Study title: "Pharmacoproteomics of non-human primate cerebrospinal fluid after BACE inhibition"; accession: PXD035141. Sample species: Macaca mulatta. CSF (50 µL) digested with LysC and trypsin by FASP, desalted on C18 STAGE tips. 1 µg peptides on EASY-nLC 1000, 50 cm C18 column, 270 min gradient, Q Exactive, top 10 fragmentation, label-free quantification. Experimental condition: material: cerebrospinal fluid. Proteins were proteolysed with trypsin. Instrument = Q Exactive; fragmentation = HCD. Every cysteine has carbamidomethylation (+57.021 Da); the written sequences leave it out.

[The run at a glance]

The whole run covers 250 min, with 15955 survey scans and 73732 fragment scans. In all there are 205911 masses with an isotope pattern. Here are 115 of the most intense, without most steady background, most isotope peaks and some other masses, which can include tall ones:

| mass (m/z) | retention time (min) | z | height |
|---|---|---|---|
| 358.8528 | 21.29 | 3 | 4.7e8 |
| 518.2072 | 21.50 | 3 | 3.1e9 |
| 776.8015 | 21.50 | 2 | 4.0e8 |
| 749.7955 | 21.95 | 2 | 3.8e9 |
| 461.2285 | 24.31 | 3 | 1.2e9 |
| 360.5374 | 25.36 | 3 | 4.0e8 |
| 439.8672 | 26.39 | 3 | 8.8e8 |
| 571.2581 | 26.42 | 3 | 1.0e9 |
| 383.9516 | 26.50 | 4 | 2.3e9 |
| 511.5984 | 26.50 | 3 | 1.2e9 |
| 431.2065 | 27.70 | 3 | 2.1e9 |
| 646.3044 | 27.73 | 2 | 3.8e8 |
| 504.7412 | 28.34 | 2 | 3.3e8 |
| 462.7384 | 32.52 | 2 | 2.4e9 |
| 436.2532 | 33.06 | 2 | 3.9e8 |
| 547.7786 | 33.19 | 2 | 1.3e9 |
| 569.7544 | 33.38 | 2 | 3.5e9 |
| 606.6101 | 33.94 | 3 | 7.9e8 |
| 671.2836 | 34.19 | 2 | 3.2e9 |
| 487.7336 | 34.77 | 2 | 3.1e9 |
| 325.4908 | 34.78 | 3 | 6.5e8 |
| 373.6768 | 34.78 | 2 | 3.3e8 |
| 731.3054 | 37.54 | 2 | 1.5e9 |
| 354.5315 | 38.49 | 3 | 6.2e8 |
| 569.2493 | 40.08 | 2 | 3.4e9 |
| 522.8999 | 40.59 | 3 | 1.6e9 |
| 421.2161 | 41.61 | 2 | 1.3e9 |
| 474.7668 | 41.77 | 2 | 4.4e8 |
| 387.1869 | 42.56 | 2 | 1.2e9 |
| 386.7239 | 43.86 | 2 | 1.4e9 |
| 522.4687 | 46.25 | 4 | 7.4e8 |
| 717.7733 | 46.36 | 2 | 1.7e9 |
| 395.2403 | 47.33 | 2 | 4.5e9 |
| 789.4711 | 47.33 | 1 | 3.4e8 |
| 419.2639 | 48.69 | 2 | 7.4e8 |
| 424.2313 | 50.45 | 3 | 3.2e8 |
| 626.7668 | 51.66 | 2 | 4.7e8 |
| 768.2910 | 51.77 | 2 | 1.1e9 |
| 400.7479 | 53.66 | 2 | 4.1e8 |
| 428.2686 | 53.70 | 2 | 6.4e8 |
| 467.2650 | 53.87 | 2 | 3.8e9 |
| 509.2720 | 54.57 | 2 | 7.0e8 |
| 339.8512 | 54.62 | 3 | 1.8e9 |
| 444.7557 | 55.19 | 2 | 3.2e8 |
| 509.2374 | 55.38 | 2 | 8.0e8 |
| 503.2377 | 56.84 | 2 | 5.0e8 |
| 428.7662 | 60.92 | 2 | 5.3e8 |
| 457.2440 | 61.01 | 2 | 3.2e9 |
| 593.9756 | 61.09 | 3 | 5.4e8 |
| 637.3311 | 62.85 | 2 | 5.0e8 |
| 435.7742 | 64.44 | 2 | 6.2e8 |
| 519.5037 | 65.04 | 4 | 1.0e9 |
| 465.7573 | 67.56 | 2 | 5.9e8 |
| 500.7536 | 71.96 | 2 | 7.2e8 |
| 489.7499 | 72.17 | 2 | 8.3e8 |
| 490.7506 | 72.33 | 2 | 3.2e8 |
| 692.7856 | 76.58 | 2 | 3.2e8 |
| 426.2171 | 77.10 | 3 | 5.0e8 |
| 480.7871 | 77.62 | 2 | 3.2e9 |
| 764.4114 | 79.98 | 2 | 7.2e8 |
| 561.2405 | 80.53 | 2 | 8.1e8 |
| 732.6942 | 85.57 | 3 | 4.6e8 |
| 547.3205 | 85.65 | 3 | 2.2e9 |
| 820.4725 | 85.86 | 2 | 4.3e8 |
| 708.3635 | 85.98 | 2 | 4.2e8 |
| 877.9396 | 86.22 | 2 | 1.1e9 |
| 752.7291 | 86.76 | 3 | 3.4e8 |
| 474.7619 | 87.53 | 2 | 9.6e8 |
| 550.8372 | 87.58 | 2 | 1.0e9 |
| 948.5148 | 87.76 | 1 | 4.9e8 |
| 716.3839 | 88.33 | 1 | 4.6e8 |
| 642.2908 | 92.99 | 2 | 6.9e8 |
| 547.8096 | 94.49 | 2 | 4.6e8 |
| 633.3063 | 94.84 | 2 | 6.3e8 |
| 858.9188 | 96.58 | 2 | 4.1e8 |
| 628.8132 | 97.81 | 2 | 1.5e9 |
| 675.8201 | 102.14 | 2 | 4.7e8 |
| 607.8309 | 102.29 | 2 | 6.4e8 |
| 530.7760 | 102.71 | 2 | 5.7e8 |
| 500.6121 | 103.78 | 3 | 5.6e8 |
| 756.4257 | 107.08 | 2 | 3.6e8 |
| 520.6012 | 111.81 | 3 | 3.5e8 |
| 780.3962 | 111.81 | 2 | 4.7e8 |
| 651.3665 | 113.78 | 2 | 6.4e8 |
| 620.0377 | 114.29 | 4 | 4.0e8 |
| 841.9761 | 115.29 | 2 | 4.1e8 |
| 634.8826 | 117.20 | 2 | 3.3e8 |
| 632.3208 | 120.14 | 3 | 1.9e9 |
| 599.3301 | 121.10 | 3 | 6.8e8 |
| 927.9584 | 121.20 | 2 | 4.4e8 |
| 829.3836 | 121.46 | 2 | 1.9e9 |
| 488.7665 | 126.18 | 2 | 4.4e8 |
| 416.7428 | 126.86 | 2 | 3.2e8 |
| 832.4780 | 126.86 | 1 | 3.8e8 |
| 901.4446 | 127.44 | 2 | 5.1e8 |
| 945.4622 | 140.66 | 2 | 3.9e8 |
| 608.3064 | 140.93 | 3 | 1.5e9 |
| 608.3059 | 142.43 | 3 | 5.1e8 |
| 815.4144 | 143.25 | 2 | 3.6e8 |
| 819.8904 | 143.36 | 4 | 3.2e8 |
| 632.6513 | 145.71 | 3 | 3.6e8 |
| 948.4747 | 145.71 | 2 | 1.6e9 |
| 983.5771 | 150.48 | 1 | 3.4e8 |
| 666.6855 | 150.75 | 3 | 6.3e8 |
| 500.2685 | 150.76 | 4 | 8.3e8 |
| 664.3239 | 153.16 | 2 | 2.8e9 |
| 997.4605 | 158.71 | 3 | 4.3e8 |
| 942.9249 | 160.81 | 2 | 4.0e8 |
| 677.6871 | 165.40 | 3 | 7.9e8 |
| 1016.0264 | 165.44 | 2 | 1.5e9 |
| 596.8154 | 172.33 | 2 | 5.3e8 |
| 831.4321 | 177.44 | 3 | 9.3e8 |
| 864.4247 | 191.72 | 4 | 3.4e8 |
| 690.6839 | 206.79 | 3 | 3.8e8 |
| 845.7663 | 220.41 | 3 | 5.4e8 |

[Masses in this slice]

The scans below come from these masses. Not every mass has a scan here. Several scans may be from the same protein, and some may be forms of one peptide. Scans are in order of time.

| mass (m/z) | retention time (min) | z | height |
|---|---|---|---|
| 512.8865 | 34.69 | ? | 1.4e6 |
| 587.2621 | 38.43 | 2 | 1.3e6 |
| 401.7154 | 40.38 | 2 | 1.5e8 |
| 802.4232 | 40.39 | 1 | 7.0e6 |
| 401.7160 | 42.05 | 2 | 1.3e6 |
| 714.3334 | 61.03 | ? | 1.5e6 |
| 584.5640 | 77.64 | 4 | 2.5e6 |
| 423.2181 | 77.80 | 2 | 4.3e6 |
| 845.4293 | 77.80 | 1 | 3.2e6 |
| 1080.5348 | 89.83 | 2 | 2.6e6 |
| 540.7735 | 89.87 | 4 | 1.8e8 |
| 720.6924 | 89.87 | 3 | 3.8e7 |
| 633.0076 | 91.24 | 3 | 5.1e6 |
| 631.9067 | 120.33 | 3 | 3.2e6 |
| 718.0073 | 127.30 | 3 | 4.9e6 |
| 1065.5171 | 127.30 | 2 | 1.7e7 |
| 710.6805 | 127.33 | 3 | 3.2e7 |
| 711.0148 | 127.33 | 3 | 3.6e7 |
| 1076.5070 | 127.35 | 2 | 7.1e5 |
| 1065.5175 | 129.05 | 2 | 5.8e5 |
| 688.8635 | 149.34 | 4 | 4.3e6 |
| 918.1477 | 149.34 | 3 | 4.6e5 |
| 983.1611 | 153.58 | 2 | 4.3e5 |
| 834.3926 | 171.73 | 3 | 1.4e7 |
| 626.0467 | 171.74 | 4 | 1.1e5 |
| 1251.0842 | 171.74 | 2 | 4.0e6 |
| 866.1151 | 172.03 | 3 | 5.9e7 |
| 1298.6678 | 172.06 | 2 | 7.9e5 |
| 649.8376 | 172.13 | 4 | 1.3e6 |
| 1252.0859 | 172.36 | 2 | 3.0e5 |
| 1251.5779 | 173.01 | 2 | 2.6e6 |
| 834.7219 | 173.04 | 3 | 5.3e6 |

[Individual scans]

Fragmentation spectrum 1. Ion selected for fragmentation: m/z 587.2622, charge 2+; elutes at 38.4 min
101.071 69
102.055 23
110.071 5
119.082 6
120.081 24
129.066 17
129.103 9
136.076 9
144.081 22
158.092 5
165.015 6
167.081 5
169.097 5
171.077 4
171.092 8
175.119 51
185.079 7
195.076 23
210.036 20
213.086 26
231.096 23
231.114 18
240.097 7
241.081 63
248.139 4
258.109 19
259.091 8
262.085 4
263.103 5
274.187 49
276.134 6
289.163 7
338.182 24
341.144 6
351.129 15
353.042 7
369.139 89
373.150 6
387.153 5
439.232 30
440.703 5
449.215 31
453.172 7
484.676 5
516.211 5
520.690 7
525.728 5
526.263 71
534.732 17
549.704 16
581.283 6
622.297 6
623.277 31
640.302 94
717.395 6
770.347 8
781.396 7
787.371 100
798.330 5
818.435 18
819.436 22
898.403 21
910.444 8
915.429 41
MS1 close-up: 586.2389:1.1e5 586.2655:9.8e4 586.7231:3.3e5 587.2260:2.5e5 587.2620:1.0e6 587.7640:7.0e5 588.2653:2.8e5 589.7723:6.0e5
Hits:
1) EEQFNSTYR (confidence 99%)
Annotated peaks:
  101.071 Imm-Q
  102.055 a1
  120.081 Imm-F
  136.076 Imm-Y
  158.092 y1-NH3
  175.119 y1
  231.096 a2
  240.097 EQ-H2O internal
  241.081 b2-H2O
  248.139 QF-CO internal
  258.109 EQ internal
  259.091 b2
  276.134 QF internal
  338.182 y2
  369.139 b3-H2O
  387.153 b3
  439.232 y3
  449.215 y7-H2O++
  516.211 b4-H2O
  526.263 y4
  622.297 y5-H2O
  623.277 y5-NH3
  640.302 y5
  770.347 y6-NH3
  787.371 y6
  898.403 y7-NH3
  915.429 y7

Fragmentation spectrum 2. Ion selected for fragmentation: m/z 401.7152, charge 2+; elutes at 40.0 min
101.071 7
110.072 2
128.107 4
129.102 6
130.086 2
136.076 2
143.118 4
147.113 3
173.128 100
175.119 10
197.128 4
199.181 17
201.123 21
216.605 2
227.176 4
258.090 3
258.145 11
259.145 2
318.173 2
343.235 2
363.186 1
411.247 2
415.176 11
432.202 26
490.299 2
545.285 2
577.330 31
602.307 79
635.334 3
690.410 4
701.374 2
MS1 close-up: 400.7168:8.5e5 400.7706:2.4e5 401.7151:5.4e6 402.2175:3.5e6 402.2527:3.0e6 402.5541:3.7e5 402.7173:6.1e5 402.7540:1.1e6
Hits:
1) TVGLPCR (confidence 99%)
Annotated peaks:
  173.128 a2
  175.119 y1
  201.123 b2
  258.090 PC internal
  258.145 b3
  415.176 y3-NH3
  432.202 y3
  545.285 y4
  602.307 y5
  701.374 y6

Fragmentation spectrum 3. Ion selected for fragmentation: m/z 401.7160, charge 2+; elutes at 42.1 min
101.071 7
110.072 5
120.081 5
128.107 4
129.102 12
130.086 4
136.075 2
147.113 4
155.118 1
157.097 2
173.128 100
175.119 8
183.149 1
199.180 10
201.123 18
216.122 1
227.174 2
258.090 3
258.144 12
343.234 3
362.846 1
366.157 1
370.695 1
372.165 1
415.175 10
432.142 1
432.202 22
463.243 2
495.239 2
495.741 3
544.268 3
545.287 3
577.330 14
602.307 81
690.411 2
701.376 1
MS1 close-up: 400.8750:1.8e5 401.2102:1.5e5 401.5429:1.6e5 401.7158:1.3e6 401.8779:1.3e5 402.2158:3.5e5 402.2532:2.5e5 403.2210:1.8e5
Same precursor as scan 2, but 2 min later. Shared peaks include that scan's b2, b3, y1, y3, y4, y5 and y6.
Hits:
1) TVGLPCR (confidence 99%)
Annotated peaks:
  129.102 VG-CO internal
  157.097 VG internal
  173.128 a2
  175.119 y1
  201.123 b2
  258.090 PC internal
  258.144 b3
  415.175 y3-NH3
  432.202 y3
  545.287 y4
  602.307 y5
  701.376 y6

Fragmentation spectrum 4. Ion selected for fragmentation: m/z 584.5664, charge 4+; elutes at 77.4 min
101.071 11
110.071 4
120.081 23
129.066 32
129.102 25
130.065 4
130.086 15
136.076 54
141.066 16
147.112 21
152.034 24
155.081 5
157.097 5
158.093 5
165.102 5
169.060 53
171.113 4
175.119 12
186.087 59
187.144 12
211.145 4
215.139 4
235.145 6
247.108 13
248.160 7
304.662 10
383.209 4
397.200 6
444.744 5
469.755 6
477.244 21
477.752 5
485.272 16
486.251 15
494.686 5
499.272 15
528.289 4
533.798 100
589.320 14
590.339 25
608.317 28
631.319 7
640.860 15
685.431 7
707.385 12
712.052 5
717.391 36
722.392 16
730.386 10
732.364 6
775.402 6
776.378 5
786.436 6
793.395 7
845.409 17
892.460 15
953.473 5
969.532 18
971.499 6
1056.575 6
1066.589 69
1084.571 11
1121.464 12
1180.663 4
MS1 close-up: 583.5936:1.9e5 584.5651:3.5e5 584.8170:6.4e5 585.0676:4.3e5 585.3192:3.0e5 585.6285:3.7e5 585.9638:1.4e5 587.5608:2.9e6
Hits:
1) GQPREPQVYTLPPPREELTK (confidence 90%)
Annotated peaks:
  101.071 Imm-Q
  129.102 y1-H2O
  130.086 y1-NH3
  136.076 Imm-Y
  147.112 y1
  158.093 a2
  169.060 b2-NH3
  186.087 b2
  187.144 TL-CO internal
  211.145 LP internal
  215.139 TL internal
  248.160 y2
  397.200 b7++
  485.272 y8++
  533.798 y9++
  590.339 y10++
  608.317 PREPQ internal
  640.860 y11++
  707.385 PREPQV internal
  717.391 y18+++
  722.392 y12++
  730.386 b19+++
  793.395 b7
  892.460 b8
  969.532 y8
  1066.589 y9

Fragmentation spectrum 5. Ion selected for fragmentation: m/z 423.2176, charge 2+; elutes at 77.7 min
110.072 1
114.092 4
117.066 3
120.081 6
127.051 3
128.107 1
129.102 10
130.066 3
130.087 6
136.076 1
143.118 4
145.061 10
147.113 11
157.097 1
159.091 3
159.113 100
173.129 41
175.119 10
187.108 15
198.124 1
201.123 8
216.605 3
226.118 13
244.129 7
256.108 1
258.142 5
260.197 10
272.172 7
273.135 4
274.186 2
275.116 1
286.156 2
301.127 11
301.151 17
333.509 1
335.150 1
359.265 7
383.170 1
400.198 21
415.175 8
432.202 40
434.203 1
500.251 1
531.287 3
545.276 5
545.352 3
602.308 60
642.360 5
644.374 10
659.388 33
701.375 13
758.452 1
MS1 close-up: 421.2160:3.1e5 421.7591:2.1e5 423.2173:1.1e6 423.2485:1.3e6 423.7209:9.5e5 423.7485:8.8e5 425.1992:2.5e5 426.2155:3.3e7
Relative to scan 3, this peptide measures about 43.00 Da heavier. The peaks in common include that scan's y1, y3, y5 and y6. Shifted by that mass: scan 3's b2 to 244.129, b3 to 301.151.
Hits:
1) (+43.01)-TVGLPCR (confidence 90%)
Annotated peaks:
  117.066 a1
  145.061 b1
  175.119 y1
  226.118 b2-H2O
  244.129 b2
  301.151 b3
  335.150 y2
  415.175 y3-NH3
  432.202 y3
  602.308 y5
  701.375 y6

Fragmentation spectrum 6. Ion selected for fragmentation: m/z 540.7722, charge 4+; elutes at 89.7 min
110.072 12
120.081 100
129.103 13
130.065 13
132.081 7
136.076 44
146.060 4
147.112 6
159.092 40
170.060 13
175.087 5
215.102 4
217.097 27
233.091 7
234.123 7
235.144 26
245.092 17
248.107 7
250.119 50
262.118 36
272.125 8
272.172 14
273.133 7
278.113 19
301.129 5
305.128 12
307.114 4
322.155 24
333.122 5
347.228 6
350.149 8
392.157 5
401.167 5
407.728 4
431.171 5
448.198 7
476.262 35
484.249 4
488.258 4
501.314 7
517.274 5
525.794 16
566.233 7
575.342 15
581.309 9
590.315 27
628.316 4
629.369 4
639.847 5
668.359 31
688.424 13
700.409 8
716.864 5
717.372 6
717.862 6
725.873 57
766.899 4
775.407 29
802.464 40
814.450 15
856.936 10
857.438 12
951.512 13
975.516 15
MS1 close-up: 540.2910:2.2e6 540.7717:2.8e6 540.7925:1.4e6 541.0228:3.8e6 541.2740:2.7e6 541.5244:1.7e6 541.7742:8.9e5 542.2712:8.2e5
Hits:
1) FNWYVDGVEVHNAQTKPR (confidence 99%)
Annotated peaks:
  110.072 Imm-H
  120.081 Imm-F
  136.076 Imm-Y
  159.092 Imm-W
  215.102 VD internal
  234.123 a2
  245.092 b2-NH3
  262.118 b2
  272.125 VDG internal
  272.172 y2
  273.133 NW-CO internal
  301.129 NW internal
  322.155 WY-CO internal
  350.149 WY internal
  401.167 DGVE internal
  407.728 y7++
  431.171 b3-NH3
  448.198 b3
  476.262 y8++
  484.249 y13+++
  501.314 y4
  517.274 y14+++
  525.794 y9++
  581.309 y10-H2O++
  590.315 y10++
  629.369 y5
  639.847 y11++
  668.359 y12++
  700.409 y6
  716.864 y13-H2O++
  717.372 y13-H2O++ iso1
  725.873 y13++
  766.899 y14-NH3++
  775.407 y14++
  814.450 y7
  856.936 y15++
  857.438 y15++ iso1
  951.512 y8
Likely also present: NYNLVESLK/2 at m/z 540.29, with y1 147.112, b2 278.113, y3 347.228, b3 392.157, y5 575.342, y6 688.424, y7 802.464

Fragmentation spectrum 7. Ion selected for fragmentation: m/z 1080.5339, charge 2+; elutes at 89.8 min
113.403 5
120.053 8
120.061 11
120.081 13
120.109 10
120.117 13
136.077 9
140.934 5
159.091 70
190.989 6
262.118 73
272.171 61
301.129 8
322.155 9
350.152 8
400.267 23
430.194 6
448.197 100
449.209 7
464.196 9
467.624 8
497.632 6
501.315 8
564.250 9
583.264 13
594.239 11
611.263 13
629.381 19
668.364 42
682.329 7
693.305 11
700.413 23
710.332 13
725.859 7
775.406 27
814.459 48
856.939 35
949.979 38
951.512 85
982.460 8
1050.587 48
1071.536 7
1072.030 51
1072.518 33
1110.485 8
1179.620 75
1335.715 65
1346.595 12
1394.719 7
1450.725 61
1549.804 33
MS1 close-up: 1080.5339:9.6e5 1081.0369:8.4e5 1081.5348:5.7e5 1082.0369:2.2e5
Same neutral mass as scan 6, in a different charge state and at about the same time. The peaks in common include that scan's y4, y5, y6, y7, y8, y12++, y14++ and y15++.
Hits:
1) FNWYVDGVEVHNAQTKPR (confidence 99%)
Annotated peaks:
  120.081 Imm-F
  136.077 Imm-Y
  159.091 Imm-W
  262.118 b2
  272.171 y2
  301.129 NW internal
  322.155 WY-CO internal
  350.152 WY internal
  400.267 y3
  430.194 b3-H2O
  448.197 b3
  464.196 NWY internal
  501.315 y4
  583.264 a4
  594.239 b4-NH3
  611.263 b4
  629.381 y5
  668.364 y12++
  693.305 b5-NH3
  700.413 y6
  710.332 b5
  775.406 y14++
  814.459 y7
  856.939 y15++
  949.979 y16++
  951.512 y8
  1050.587 y9
  1071.536 precursor-H2O++
  1072.030 precursor-NH3++
  1110.485 b9
  1179.620 y10
  1335.715 y12
  1346.595 b11
  1450.725 y13
  1549.804 y14

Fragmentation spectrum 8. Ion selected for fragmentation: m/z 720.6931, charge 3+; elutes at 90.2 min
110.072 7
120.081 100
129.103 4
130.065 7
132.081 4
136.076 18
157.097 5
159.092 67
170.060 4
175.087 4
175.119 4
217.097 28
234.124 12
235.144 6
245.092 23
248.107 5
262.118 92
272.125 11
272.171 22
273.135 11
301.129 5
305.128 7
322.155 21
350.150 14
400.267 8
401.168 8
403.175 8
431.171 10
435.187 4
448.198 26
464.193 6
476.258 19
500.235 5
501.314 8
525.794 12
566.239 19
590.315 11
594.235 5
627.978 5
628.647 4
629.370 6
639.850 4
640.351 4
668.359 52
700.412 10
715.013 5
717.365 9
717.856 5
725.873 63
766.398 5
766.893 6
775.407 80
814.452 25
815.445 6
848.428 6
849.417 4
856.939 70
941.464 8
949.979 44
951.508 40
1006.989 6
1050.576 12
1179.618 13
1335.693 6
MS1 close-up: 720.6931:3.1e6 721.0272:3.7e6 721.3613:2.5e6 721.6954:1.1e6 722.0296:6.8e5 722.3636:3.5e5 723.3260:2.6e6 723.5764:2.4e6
Same neutral mass as scan 6, in a different charge state. Recurring here: that scan's y8++, y9++, y10++, y11++, y12++, y13++, y14++ and y15++.
Hits:
1) FNWYVDGVEVHNAQTKPR (confidence 99%)
Annotated peaks:
  110.072 Imm-H
  120.081 Imm-F
  129.103 GV-CO internal
  136.076 Imm-Y
  157.097 GV internal
  159.092 Imm-W
  175.119 y1
  234.124 a2
  245.092 b2-NH3
  262.118 b2
  272.125 VDG internal
  272.171 y2
  273.135 NW-CO internal
  301.129 NW internal
  322.155 WY-CO internal
  350.150 WY internal
  400.267 y3
  401.168 DGVE internal
  431.171 b3-NH3
  435.187 YVDG internal
  448.198 b3
  464.193 NWY internal
  476.258 y8++
  501.314 y4
  525.794 y9++
  590.315 y10++
  594.235 b4-NH3
  629.370 y5
  639.850 y11++
  640.351 y11++ iso1
  668.359 y12++
  700.412 y6
  715.013 precursor-NH3+++
  717.365 y13-NH3++
  725.873 y13++
  766.398 y14-H2O++
  766.893 y14-NH3++
  775.407 y14++
  814.452 y7
  848.428 y15-NH3++
  856.939 y15++
  941.464 y16-NH3++
  949.979 y16++
  951.508 y8
  1050.576 y9
  1179.618 y10

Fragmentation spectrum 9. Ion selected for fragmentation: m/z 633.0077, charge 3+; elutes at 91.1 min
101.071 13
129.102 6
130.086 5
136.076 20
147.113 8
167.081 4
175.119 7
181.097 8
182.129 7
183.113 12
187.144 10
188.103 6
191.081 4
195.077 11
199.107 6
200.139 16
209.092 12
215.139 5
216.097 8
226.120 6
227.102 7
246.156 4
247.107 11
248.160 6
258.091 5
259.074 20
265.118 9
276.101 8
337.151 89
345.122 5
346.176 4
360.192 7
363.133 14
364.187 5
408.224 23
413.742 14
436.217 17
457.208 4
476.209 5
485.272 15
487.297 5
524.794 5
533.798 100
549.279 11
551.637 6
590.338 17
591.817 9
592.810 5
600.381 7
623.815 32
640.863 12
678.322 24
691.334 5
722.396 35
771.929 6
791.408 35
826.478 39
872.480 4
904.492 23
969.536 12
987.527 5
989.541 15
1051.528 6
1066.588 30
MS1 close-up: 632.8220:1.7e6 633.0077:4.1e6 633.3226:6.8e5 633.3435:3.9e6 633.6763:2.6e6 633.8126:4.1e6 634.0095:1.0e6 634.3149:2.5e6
Against scan 4, the neutral mass is about 438.24 Da lighter. Recurring here: that scan's y2, y8, y8++, y9, y9++, y10++, y11++ and y12++.
Hits:
1) EPQVYTLPPPREELTK (confidence 99%)
Annotated peaks:
  101.071 Imm-Q
  129.102 y1-H2O
  130.086 y1-NH3
  136.076 Imm-Y
  147.113 y1
  187.144 TL-CO internal
  199.107 a2
  209.092 b2-H2O
  215.139 TL internal
  226.120 PQ internal
  227.102 b2
  247.107 YT-H2O internal
  248.160 y2
  265.118 YT internal
  337.151 b3-H2O
  346.176 VYT-H2O internal
  364.187 VYT internal
  436.217 b4-H2O
  485.272 y8++
  524.794 y9-H2O++
  533.798 y9++
  590.338 y10++
  640.863 y11++
  722.396 y12++
  771.929 y13++
  872.480 y7
  969.536 y8
  1066.588 y9

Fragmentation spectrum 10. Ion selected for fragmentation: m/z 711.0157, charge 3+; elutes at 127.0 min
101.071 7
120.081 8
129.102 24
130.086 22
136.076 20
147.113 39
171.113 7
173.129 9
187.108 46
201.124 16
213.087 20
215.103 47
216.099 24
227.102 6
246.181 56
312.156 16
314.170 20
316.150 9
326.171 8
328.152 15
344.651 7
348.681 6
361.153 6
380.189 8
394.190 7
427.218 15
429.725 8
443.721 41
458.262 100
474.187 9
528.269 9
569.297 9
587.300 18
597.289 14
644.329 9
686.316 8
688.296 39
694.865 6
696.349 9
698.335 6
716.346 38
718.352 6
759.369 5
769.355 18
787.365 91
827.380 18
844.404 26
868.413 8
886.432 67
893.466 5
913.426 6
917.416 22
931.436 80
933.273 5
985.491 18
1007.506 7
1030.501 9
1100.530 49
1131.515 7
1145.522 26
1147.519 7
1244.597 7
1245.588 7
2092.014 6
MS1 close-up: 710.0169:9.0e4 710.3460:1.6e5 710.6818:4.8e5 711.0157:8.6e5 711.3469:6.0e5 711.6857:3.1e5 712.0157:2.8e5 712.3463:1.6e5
Hits:
1) TPEVTCVVVDVSQEEPDVK selected as M+1 (confidence 95%)
Annotated peaks:
  101.071 Imm-Q
  129.102 y1-H2O
  130.086 y1-NH3
  147.113 y1
  171.113 a2
  173.129 VT-CO internal
  187.108 VS internal
  201.124 VT internal
  213.087 PD internal
  215.103 VD internal
  216.099 SQ internal
  227.102 PE internal
  246.181 y2
  312.156 PDV internal
  314.170 VVD internal
  326.171 PEV internal
  328.152 b3
  361.153 VTC internal
  427.218 b4
  458.262 y4
  528.269 b5
  569.297 y5-H2O
  587.300 y5
  686.316 PEVTCV internal
  688.296 b6
  698.335 y6-H2O
  716.346 y6
  759.369 a7
  769.355 b7-H2O
  787.365 b7
  827.380 y7-NH3
  844.404 y7
  868.413 b8-H2O
  886.432 b8
  913.426 y8-H2O
  931.436 y8
  985.491 b9
  1030.501 y9
  1100.530 b10
  1145.522 y10
  1244.597 y11

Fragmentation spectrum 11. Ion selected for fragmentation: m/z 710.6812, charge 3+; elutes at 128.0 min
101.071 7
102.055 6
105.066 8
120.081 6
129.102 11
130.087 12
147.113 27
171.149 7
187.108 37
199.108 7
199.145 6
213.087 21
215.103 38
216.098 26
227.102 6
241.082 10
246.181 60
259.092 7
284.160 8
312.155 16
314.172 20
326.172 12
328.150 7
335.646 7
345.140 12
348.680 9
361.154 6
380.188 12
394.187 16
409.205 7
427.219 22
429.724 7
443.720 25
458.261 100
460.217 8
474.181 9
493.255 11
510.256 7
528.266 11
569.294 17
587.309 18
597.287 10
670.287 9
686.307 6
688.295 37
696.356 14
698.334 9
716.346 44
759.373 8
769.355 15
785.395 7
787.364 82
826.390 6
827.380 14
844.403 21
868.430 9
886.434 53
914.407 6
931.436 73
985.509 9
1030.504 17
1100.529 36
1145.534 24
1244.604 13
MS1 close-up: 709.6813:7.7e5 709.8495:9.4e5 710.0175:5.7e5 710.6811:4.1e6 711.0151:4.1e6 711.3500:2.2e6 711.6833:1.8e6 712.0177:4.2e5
Hits:
1) TPEVTCVVVDVSQEEPDVK (confidence 98%)
Annotated peaks:
  101.071 Imm-Q
  102.055 Imm-E
  129.102 y1-H2O
  130.087 y1-NH3
  147.113 y1
  171.149 VV-CO internal
  187.108 VS internal
  199.108 b2
  199.145 VV internal
  213.087 PD internal
  215.103 VD internal
  216.098 SQ internal
  227.102 PE internal
  241.082 EE-H2O internal
  246.181 y2
  259.092 EE internal
  312.155 PDV internal
  314.172 VVD internal
  326.172 PEV internal
  328.150 b3
  345.140 SQE internal
  361.154 VTC internal
  409.205 b4-H2O
  427.219 b4
  458.261 y4
  474.181 SQEE internal
  510.256 b5-H2O
  528.266 b5
  569.294 y5-H2O
  587.309 y5
  670.287 b6-H2O
  688.295 b6
  698.334 y6-H2O
  716.346 y6
  759.373 a7
  769.355 b7-H2O
  787.364 b7
  826.390 y7-H2O
  827.380 y7-NH3
  844.403 y7
  868.430 b8-H2O
  886.434 b8
  914.407 y8-NH3
  931.436 y8
  985.509 b9
  1030.504 y9
  1100.529 b10
  1145.534 y10
  1244.604 y11

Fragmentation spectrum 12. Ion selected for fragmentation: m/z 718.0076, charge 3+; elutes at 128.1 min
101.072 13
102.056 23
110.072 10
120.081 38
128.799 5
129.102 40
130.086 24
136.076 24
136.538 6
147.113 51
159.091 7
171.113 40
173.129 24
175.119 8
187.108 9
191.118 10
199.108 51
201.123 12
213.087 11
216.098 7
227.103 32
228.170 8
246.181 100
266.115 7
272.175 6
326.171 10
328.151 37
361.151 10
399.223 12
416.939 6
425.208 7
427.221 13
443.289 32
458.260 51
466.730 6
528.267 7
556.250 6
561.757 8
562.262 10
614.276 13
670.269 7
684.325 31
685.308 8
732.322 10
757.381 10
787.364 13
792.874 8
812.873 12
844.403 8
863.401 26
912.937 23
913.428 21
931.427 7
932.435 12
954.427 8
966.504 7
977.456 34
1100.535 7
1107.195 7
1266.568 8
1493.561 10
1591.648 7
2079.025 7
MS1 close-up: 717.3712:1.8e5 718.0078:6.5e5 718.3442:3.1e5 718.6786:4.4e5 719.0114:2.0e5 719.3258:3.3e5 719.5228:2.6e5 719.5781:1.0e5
Compared with scan 11, the neutral mass is about 21.98 Da heavier. Shared peaks include scan 11's b4, b5, b7, y1, y2, y4, y7 and y8. Moved by the same mass: scan 11's y11 to 1266.568.
Hits:
1) TPEVTCVVVDVSQEEPDVK, carrying a sodium ion in place of a proton (+21.982 Da) at an undetermined site (confidence 90%)
Annotated peaks:
  101.072 Imm-Q
  102.056 Imm-E
  129.102 y1-H2O
  130.086 y1-NH3
  147.113 y1
  171.113 a2
  173.129 VT-CO internal
  187.108 VS internal
  199.108 b2
  201.123 VT internal
  213.087 PD internal
  216.098 SQ internal
  227.103 PE internal
  228.170 y2-H2O
  246.181 y2
  326.171 PEV internal
  328.151 b3
  361.151 VTC internal
  399.223 a4
  427.221 b4
  458.260 y4
  528.267 b5
  684.325 y18+++
  787.364 b7
  812.873 y14++
  844.403 y7
  863.401 y15++
  912.937 y16++
  913.428 y8-H2O
  931.427 y8
  977.456 y17++
  1266.568 y11

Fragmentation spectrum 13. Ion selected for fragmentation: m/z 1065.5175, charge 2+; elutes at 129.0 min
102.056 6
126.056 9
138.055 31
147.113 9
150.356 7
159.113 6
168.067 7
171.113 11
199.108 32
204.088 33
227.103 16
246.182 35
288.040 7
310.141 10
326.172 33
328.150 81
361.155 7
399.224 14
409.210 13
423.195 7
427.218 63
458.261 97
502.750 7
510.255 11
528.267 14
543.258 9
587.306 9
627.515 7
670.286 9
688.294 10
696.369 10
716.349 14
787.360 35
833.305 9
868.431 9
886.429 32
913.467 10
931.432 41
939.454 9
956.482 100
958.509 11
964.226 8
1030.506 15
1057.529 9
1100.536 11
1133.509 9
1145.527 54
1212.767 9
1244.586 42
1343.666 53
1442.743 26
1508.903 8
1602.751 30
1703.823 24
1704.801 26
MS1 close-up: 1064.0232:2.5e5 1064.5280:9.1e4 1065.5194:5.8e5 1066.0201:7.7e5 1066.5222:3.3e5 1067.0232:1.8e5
Same neutral mass as scan 11, at another charge. Shared peaks include that scan's y2, y4, y5, y6, y8, y9, y10 and y11.
Hits:
1) TPEVTCVVVDVSQEEPDVK (confidence 99%)
Annotated peaks:
  102.056 Imm-E
  147.113 y1
  171.113 a2
  199.108 b2
  227.103 PE internal
  246.182 y2
  310.141 b3-H2O
  326.172 PEV internal
  328.150 b3
  361.155 VTC internal
  399.224 a4
  409.210 b4-H2O
  427.218 b4
  458.261 y4
  510.255 b5-H2O
  528.267 b5
  587.306 y5
  670.286 b6-H2O
  688.294 b6
  716.349 y6
  787.360 b7
  868.431 b8-H2O
  886.429 b8
  931.432 y8
  1030.506 y9
  1100.536 b10
  1145.527 y10
  1244.586 y11
  1343.666 y12
  1442.743 y13
  1602.751 y14
  1703.823 y15

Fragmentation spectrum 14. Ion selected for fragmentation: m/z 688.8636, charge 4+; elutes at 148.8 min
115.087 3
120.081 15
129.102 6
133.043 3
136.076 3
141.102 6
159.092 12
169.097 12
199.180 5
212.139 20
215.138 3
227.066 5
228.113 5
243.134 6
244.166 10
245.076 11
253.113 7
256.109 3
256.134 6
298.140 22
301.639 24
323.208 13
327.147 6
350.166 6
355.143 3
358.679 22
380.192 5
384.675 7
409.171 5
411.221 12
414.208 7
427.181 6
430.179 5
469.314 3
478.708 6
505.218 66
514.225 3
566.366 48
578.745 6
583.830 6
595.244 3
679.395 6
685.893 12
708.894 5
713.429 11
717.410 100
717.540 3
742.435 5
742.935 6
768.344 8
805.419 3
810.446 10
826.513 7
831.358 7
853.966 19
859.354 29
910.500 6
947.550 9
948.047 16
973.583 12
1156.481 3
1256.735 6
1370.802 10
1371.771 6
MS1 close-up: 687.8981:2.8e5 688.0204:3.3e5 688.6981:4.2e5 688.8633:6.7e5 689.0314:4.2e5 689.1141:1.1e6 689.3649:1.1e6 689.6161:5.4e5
Hits:
1) RSTCPPCPAELLGGPSVFLFPPKPK (confidence 99%)
Annotated peaks:
  120.081 Imm-F
  129.102 y1-H2O
  133.043 Imm-C(cam)
  141.102 PA-CO internal
  169.097 PA internal
  215.138 EL-CO internal
  243.134 EL internal
  244.166 y2
  253.113 b4++
  298.140 PAE internal
  301.639 b5++
  323.208 PPK internal
  350.166 b6++
  355.143 CPP internal
  411.221 PAEL internal
  430.179 b7++
  469.314 y4
  478.708 b8++
  505.218 b4
  514.225 b9++
  566.366 y5
  578.745 b10++
  685.893 y13++
  713.429 y6
  742.435 y14++
  742.935 y14++ iso1
  826.513 y7
  831.358 a7
  859.354 b7
  947.550 y18++
  948.047 y18++ iso1
  973.583 y8
  1156.481 b10
  1256.735 y11

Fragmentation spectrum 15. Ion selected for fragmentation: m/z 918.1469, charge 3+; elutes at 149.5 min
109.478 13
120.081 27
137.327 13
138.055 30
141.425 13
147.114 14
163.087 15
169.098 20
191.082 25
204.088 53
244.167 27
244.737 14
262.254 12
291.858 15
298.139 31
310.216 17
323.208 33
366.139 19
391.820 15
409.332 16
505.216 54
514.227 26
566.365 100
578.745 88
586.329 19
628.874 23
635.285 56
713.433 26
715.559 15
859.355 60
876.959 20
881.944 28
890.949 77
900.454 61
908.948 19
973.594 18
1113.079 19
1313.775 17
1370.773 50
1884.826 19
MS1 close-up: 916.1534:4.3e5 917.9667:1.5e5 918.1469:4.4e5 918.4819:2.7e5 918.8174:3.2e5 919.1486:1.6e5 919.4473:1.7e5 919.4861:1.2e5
The same neutral mass as scan 14, in a different charge state. Recurring here: that scan's b4, b7, b9++, b10++, y2, y5, y6 and y8.
Hits:
1) RSTCPPCPAELLGGPSVFLFPPKPK (confidence 99%)
Annotated peaks:
  120.081 Imm-F
  147.114 y1
  169.098 PA internal
  244.167 y2
  298.139 PAE internal
  323.208 PPK internal
  505.216 b4
  514.227 b9++
  566.365 y5
  578.745 b10++
  628.874 y11++
  635.285 b11++
  713.433 y6
  859.355 b7
  973.594 y8
  1313.775 y12
  1370.773 y13

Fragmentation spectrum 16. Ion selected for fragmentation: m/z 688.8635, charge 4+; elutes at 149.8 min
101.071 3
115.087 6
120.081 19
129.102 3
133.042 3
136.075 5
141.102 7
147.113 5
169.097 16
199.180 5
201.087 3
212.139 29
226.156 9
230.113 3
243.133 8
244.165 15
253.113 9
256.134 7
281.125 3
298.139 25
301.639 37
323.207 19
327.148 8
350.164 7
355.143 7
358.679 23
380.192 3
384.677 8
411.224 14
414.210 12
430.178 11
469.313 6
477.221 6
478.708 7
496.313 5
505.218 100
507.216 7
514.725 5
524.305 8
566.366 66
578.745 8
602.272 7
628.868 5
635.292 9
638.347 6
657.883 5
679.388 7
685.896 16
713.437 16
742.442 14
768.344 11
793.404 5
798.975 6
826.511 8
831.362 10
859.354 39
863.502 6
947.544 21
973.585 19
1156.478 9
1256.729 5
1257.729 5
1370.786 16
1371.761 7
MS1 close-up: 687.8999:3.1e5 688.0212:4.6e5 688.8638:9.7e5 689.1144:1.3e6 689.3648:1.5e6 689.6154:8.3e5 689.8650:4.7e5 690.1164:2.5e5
The same precursor as scan 14. Shared peaks include that scan's y5, y6, y7, y8, y11, y13++, y14++ and y18++.
Hits:
1) RSTCPPCPAELLGGPSVFLFPPKPK (confidence 99%)
Annotated peaks:
  120.081 Imm-F
  129.102 y1-H2O
  133.042 Imm-C(cam)
  141.102 PA-CO internal
  147.113 y1
  169.097 PA internal
  201.087 AE internal
  226.156 y2-H2O
  243.133 EL internal
  244.165 y2
  253.113 b4++
  298.139 PAE internal
  301.639 b5++
  323.207 PPK internal
  350.164 b6++
  355.143 CPP internal
  411.224 PAEL internal
  430.178 b7++
  469.313 y4
  477.221 a4
  478.708 b8++
  505.218 b4
  524.305 PAELL internal
  566.366 y5
  578.745 b10++
  602.272 b5
  628.868 y11++
  635.292 b11++
  685.896 y13++
  713.437 y6
  742.442 y14++
  798.975 y15++
  826.511 y7
  831.362 a7
  859.354 b7
  863.502 y16++
  947.544 y18++
  973.585 y8
  1156.478 b10
  1256.729 y11
  1257.729 y11 iso1
  1370.786 y13

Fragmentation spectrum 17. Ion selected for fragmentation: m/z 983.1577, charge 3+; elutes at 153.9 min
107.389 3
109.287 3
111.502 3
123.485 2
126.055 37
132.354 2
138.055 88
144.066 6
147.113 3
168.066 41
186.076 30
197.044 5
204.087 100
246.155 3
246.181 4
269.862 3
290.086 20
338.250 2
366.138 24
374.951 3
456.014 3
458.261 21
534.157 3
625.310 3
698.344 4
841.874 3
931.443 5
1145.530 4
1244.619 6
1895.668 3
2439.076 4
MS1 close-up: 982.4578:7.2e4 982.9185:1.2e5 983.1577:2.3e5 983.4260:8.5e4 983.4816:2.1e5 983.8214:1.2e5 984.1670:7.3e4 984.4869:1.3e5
Hits:
1) DTLMISRTPEVTCVVVDVSQEEPDVK selected as M+1 (confidence 60%)
2) another sequence or form (confidence 40%)
Annotated peaks:
  147.113 y1
  246.181 y2
  458.261 y4
  698.344 y6-H2O
  931.443 y8
  1145.530 y10

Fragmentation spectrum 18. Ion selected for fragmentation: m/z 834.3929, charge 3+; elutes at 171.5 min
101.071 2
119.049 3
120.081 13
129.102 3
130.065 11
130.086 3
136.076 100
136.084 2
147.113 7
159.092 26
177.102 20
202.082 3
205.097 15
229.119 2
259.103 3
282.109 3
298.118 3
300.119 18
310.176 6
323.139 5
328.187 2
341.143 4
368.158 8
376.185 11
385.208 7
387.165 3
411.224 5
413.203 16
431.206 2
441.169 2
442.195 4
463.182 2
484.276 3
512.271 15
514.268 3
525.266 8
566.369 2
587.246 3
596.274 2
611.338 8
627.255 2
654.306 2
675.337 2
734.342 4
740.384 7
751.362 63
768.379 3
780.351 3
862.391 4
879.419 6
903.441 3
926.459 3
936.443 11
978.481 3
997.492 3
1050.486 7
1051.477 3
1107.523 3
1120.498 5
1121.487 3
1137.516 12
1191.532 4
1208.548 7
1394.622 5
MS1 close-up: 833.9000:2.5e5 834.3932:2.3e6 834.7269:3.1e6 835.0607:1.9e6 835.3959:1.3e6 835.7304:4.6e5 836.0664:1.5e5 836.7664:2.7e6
Hits:
1) GFYPSDIVVEWASNGQPENTYK (confidence 99%)
Annotated peaks:
  101.071 Imm-Q
  120.081 Imm-F
  129.102 y1-H2O
  130.086 y1-NH3
  136.076 Imm-Y
  147.113 y1
  159.092 Imm-W
  177.102 a2
  202.082 SN internal
  205.097 b2
  229.119 DI internal
  259.103 SNG internal
  282.109 PSD-H2O internal
  300.119 PSD internal
  310.176 y2
  328.187 DIV internal
  341.143 PEN internal
  368.158 b3
  376.185 y6++
  387.165 EWA internal
  411.224 y3
  413.203 PSDI internal
  431.206 y7-H2O++
  442.195 PENT internal
  463.182 YPSD internal
  512.271 PSDIV internal
  514.268 VVEW internal
  525.266 y4
  596.274 y11-NH3++
  611.338 PSDIVV internal
  654.306 y5
  734.342 y6-NH3
  751.362 y6
  780.351 b7
  862.391 y7-NH3
  879.419 b8
  936.443 y8
  978.481 b9
  1050.486 y9
  1107.523 b10
  1120.498 y10-NH3
  1137.516 y10
  1191.532 y11-NH3
  1208.548 y11
  1394.622 y12

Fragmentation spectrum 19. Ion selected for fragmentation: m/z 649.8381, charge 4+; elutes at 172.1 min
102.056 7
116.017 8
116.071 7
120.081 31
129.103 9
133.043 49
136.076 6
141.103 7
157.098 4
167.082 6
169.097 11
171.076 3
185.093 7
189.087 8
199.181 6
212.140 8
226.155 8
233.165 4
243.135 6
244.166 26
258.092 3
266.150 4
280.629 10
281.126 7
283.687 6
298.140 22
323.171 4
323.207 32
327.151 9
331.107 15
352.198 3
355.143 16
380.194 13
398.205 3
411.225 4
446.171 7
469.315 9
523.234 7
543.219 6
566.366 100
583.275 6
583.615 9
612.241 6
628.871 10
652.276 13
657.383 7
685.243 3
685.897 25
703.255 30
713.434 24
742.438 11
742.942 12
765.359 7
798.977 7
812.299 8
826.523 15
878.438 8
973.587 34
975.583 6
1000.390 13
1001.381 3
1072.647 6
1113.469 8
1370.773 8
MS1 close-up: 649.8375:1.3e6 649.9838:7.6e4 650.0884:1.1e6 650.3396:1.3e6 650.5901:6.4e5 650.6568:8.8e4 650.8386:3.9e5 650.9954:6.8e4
Against scan 15, the neutral mass is about 156.10 Da lighter. Recurring here: scan 15's y2, y5, y6, y8, y11++ and y13. Shifted by that mass: that scan's b7 to 703.255 (b6 here).
Hits:
1) STCPPCPAELLGGPSVFLFPPKPK (confidence 99%)
Annotated peaks:
  102.056 Imm-E
  120.081 Imm-F
  129.103 y1-H2O
  133.043 Imm-C(cam)
  141.103 PA-CO internal
  157.098 PS-CO internal
  167.082 PS-H2O internal
  169.097 PA internal
  171.076 b2-H2O
  185.093 PS internal
  189.087 b2
  226.155 y2-H2O
  243.135 EL internal
  244.166 y2
  258.092 CP internal
  283.687 y5++
  298.140 PAE internal
  323.207 PPK internal
  331.107 b3-H2O
  355.143 CPP internal
  411.225 PAEL internal
  446.171 b4
  469.315 y4
  523.234 PPCPA internal
  543.219 b5
  566.366 y5
  628.871 y11++
  652.276 PPCPAE internal
  657.383 y12++
  685.243 b6-H2O
  685.897 y13++
  703.255 b6
  713.434 y6
  742.438 y14++
  742.942 y14++ iso1
  798.977 y15++
  826.523 y7
  973.587 y8
  1000.390 b9
  1072.647 y9
  1113.469 b10
  1370.773 y13

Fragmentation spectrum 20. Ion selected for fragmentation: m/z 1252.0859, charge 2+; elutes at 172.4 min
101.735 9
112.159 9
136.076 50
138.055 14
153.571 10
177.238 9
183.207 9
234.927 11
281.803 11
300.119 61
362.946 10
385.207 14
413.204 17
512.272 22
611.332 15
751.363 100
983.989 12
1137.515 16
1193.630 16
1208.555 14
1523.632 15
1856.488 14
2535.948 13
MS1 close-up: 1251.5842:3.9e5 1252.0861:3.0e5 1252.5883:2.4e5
Hits:
1) GFYPSDIVVEWASNGQPENTYK selected as M+2 (confidence 60%)
2) another sequence or form (confidence 40%)
Annotated peaks:
  136.076 Imm-Y
  300.119 PSD internal
  413.204 PSDI internal
  512.272 PSDIV internal
  751.363 y6
  1137.515 y10
  1208.555 y11

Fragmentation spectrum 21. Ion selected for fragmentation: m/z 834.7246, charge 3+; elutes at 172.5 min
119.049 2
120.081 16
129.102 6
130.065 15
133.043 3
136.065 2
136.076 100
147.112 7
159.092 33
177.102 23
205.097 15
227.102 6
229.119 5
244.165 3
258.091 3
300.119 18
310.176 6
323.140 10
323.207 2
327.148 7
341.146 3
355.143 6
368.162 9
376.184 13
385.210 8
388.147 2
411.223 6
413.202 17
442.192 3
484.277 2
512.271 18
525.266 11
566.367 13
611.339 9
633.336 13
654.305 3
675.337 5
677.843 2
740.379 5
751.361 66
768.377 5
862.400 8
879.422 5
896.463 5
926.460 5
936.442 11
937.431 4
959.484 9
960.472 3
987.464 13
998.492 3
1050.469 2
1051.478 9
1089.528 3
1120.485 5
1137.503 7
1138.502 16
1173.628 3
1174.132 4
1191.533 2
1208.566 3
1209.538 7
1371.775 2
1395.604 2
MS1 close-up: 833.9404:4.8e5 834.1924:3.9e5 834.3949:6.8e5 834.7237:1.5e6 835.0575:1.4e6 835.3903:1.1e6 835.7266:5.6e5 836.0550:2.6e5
Relative to scan 18, the neutral mass is about 1.00 Da heavier. Recurring here: scan 18's y1, y2, y3, y4, y5, y6, y6++ and y8. Shifted by that mass: that scan's y9 to 1051.478, y10 to 1138.502, y11 to 1209.538, y12 to 1395.604.
Hits:
1) GFYPSDIVVEWASN(+0.98)GQPENTYK (confidence 85%)
2) another sequence or form (confidence 15%)
Annotated peaks:
  120.081 Imm-F
  129.102 y1-H2O
  136.076 Imm-Y
  147.112 y1
  159.092 Imm-W
  177.102 a2
  205.097 b2
  227.102 PE internal
  229.119 DI internal
  300.119 PSD internal
  310.176 y2
  341.146 PEN internal
  368.162 b3
  376.184 y6++
  388.147 SN(+0.98)GQ internal
  411.223 y3
  413.202 PSDI internal
  442.192 PENT internal
  512.271 PSDIV internal
  525.266 y4
  611.339 PSDIVV internal
  654.305 y5
  751.361 y6
  862.400 y7-NH3
  879.422 b8
  936.442 y8
  960.472 b9-H2O
  1051.478 y9
  1089.528 b10-H2O
  1120.485 y10-H2O
  1138.502 y10
  1191.533 y11-H2O
  1209.538 y11
  1395.604 y12

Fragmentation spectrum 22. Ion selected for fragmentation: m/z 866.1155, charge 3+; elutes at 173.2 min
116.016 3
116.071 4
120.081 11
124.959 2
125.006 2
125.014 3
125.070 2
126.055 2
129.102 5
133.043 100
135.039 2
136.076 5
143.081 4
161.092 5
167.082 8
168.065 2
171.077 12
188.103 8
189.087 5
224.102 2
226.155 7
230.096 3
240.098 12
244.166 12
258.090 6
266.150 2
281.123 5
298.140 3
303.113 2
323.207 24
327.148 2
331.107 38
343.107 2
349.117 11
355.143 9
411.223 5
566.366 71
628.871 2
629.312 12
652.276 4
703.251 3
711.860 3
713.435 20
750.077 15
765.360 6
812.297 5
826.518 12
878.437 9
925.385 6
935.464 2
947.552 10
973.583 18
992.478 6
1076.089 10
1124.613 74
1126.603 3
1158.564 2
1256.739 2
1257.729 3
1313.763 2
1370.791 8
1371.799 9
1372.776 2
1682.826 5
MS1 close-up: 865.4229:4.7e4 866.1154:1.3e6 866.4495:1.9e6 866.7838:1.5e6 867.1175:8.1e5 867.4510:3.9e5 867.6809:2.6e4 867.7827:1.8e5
Same neutral mass as scan 19, in a different charge state. The peaks in common include that scan's b6, y2, y5, y6, y7, y8, y11++ and y13.
Hits:
1) STCPPCPAELLGGPSVFLFPPKPK (confidence 99%)
Annotated peaks:
  120.081 Imm-F
  129.102 y1-H2O
  133.043 Imm-C(cam)
  161.092 a2
  171.077 b2-H2O
  189.087 b2
  226.155 y2-H2O
  230.096 CP-CO internal
  244.166 y2
  258.090 CP internal
  298.140 PAE internal
  323.207 PPK internal
  331.107 b3-H2O
  349.117 b3
  355.143 CPP internal
  411.223 PAEL internal
  566.366 y5
  628.871 y11++
  652.276 PPCPAE internal
  703.251 b6
  713.435 y6
  750.077 y21+++
  826.518 y7
  947.552 y18++
  973.583 y8
  1076.089 y20++
  1124.613 y21++
  1256.739 y11
  1313.763 y12
  1370.791 y13
  1371.799 y13 iso1

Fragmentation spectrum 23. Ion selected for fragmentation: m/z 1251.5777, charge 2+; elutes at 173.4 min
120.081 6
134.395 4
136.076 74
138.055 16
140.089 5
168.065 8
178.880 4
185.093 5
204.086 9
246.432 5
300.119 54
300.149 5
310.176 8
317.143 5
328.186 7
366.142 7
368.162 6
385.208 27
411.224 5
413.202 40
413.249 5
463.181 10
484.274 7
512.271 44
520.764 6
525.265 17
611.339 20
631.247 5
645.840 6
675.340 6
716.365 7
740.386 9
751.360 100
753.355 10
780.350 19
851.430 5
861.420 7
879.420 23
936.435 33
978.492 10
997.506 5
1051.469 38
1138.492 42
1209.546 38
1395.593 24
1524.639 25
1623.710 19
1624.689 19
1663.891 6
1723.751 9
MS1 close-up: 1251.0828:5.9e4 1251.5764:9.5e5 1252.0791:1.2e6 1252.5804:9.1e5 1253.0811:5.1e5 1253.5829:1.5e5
The same neutral mass as scan 21, at another charge. Shared peaks include scan 21's y3, y4, y6, y8, y9, y10, y11 and y12.
Hits:
1) GFYPSDIVVEWASN(+0.98)GQPENTYK (confidence 95%)
Annotated peaks:
  120.081 Imm-F
  136.076 Imm-Y
  185.093 PS internal
  300.119 PSD internal
  310.176 y2
  328.186 DIV internal
  368.162 b3
  411.224 y3
  413.202 PSDI internal
  463.181 YPSD internal
  512.271 PSDIV internal
  525.265 y4
  611.339 PSDIVV internal
  751.360 y6
  780.350 b7
  851.430 a8
  861.420 b8-H2O
  879.420 b8
  936.435 y8
  978.492 b9
  1051.469 y9
  1138.492 y10
  1209.546 y11
  1395.593 y12
  1524.639 y13
  1623.710 b15

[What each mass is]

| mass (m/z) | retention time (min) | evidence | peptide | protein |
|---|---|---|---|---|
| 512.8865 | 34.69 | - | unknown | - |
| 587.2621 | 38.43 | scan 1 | EEQFNSTYR | Ig-like domain-containing protein (F7HL06) |
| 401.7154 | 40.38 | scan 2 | TVGLPCR | Ig-like domain-containing protein (F7HL06) |
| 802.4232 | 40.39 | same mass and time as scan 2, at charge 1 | TVGLPCR | Ig-like domain-containing protein (F7HL06) |
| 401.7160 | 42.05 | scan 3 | TVGLPCR | Ig-like domain-containing protein (F7HL06) |
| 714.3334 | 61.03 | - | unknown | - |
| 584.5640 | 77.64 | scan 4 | GQPREPQVYTLPPPREELTK | Ig-like domain-containing protein (F7HL06) |
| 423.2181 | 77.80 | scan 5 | (+43.01)-TVGLPCR | Ig-like domain-containing protein (F7HL06) |
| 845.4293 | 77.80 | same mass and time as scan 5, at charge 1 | (+43.01)-TVGLPCR | Ig-like domain-containing protein (F7HL06) |
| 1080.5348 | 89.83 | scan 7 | FNWYVDGVEVHNAQTKPR | Ig-like domain-containing protein (F7HL06) |
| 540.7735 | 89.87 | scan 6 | FNWYVDGVEVHNAQTKPR | Ig-like domain-containing protein (F7HL06) |
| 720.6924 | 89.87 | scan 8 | FNWYVDGVEVHNAQTKPR | Ig-like domain-containing protein (F7HL06) |
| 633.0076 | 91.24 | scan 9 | EPQVYTLPPPREELTK | Ig-like domain-containing protein (F7HL06) |
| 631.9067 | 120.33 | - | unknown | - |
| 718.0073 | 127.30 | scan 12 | TPEVTCVVVDVSQEEPDVK plus a sodium ion in place of a proton (+21.982 Da), site not determined | Ig-like domain-containing protein (F7HL06) |
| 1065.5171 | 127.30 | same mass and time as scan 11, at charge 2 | TPEVTCVVVDVSQEEPDVK | Ig-like domain-containing protein (F7HL06) |
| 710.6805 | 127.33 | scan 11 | TPEVTCVVVDVSQEEPDVK | Ig-like domain-containing protein (F7HL06) |
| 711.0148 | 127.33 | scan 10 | TPEVTCVVVDVSQEEPDVK selected as M+1 | Ig-like domain-containing protein (F7HL06) |
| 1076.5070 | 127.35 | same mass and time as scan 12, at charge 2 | TPEVTCVVVDVSQEEPDVK plus a sodium ion in place of a proton (+21.982 Da), site not determined | Ig-like domain-containing protein (F7HL06) |
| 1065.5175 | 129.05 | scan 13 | TPEVTCVVVDVSQEEPDVK | Ig-like domain-containing protein (F7HL06) |
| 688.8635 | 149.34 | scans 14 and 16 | RSTCPPCPAELLGGPSVFLFPPKPK | Ig-like domain-containing protein (F7HL06) |
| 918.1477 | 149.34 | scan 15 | RSTCPPCPAELLGGPSVFLFPPKPK | Ig-like domain-containing protein (F7HL06) |
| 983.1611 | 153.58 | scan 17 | DTLMISRTPEVTCVVVDVSQEEPDVK selected as M+1 (uncertain) | Ig-like domain-containing protein (F7HL06), if the peptide is right |
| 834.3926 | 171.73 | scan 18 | GFYPSDIVVEWASNGQPENTYK | Ig-like domain-containing protein (F7HL06) |
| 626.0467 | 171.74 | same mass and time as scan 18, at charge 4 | GFYPSDIVVEWASNGQPENTYK | Ig-like domain-containing protein (F7HL06) |
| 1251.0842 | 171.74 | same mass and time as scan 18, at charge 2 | GFYPSDIVVEWASNGQPENTYK | Ig-like domain-containing protein (F7HL06) |
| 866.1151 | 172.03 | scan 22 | STCPPCPAELLGGPSVFLFPPKPK | Ig-like domain-containing protein (F7HL06) |
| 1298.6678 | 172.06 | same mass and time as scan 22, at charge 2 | STCPPCPAELLGGPSVFLFPPKPK | Ig-like domain-containing protein (F7HL06) |
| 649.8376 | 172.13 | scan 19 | STCPPCPAELLGGPSVFLFPPKPK | Ig-like domain-containing protein (F7HL06) |
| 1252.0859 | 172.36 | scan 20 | GFYPSDIVVEWASNGQPENTYK selected as M+2 (uncertain) | Ig-like domain-containing protein (F7HL06), if the peptide is right |
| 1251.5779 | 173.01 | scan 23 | GFYPSDIVVEWASN(+0.98)GQPENTYK | Ig-like domain-containing protein (F7HL06) |
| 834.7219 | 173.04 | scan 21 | GFYPSDIVVEWASN(+0.98)GQPENTYK | Ig-like domain-containing protein (F7HL06) |

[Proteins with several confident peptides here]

- Scans 1, 2, 3, 4, 5, 6, 7, 8, 9, 10, 11, 12, 13, 14, 15, 16, 18, 19, 21, 22 and 23: 9 peptides of Ig-like domain-containing protein (F7HL06). These scans cover residues 135-165, 173-218, 258-277 and 288-309 of its 438 residues. Scans 17 and 20 may belong here too.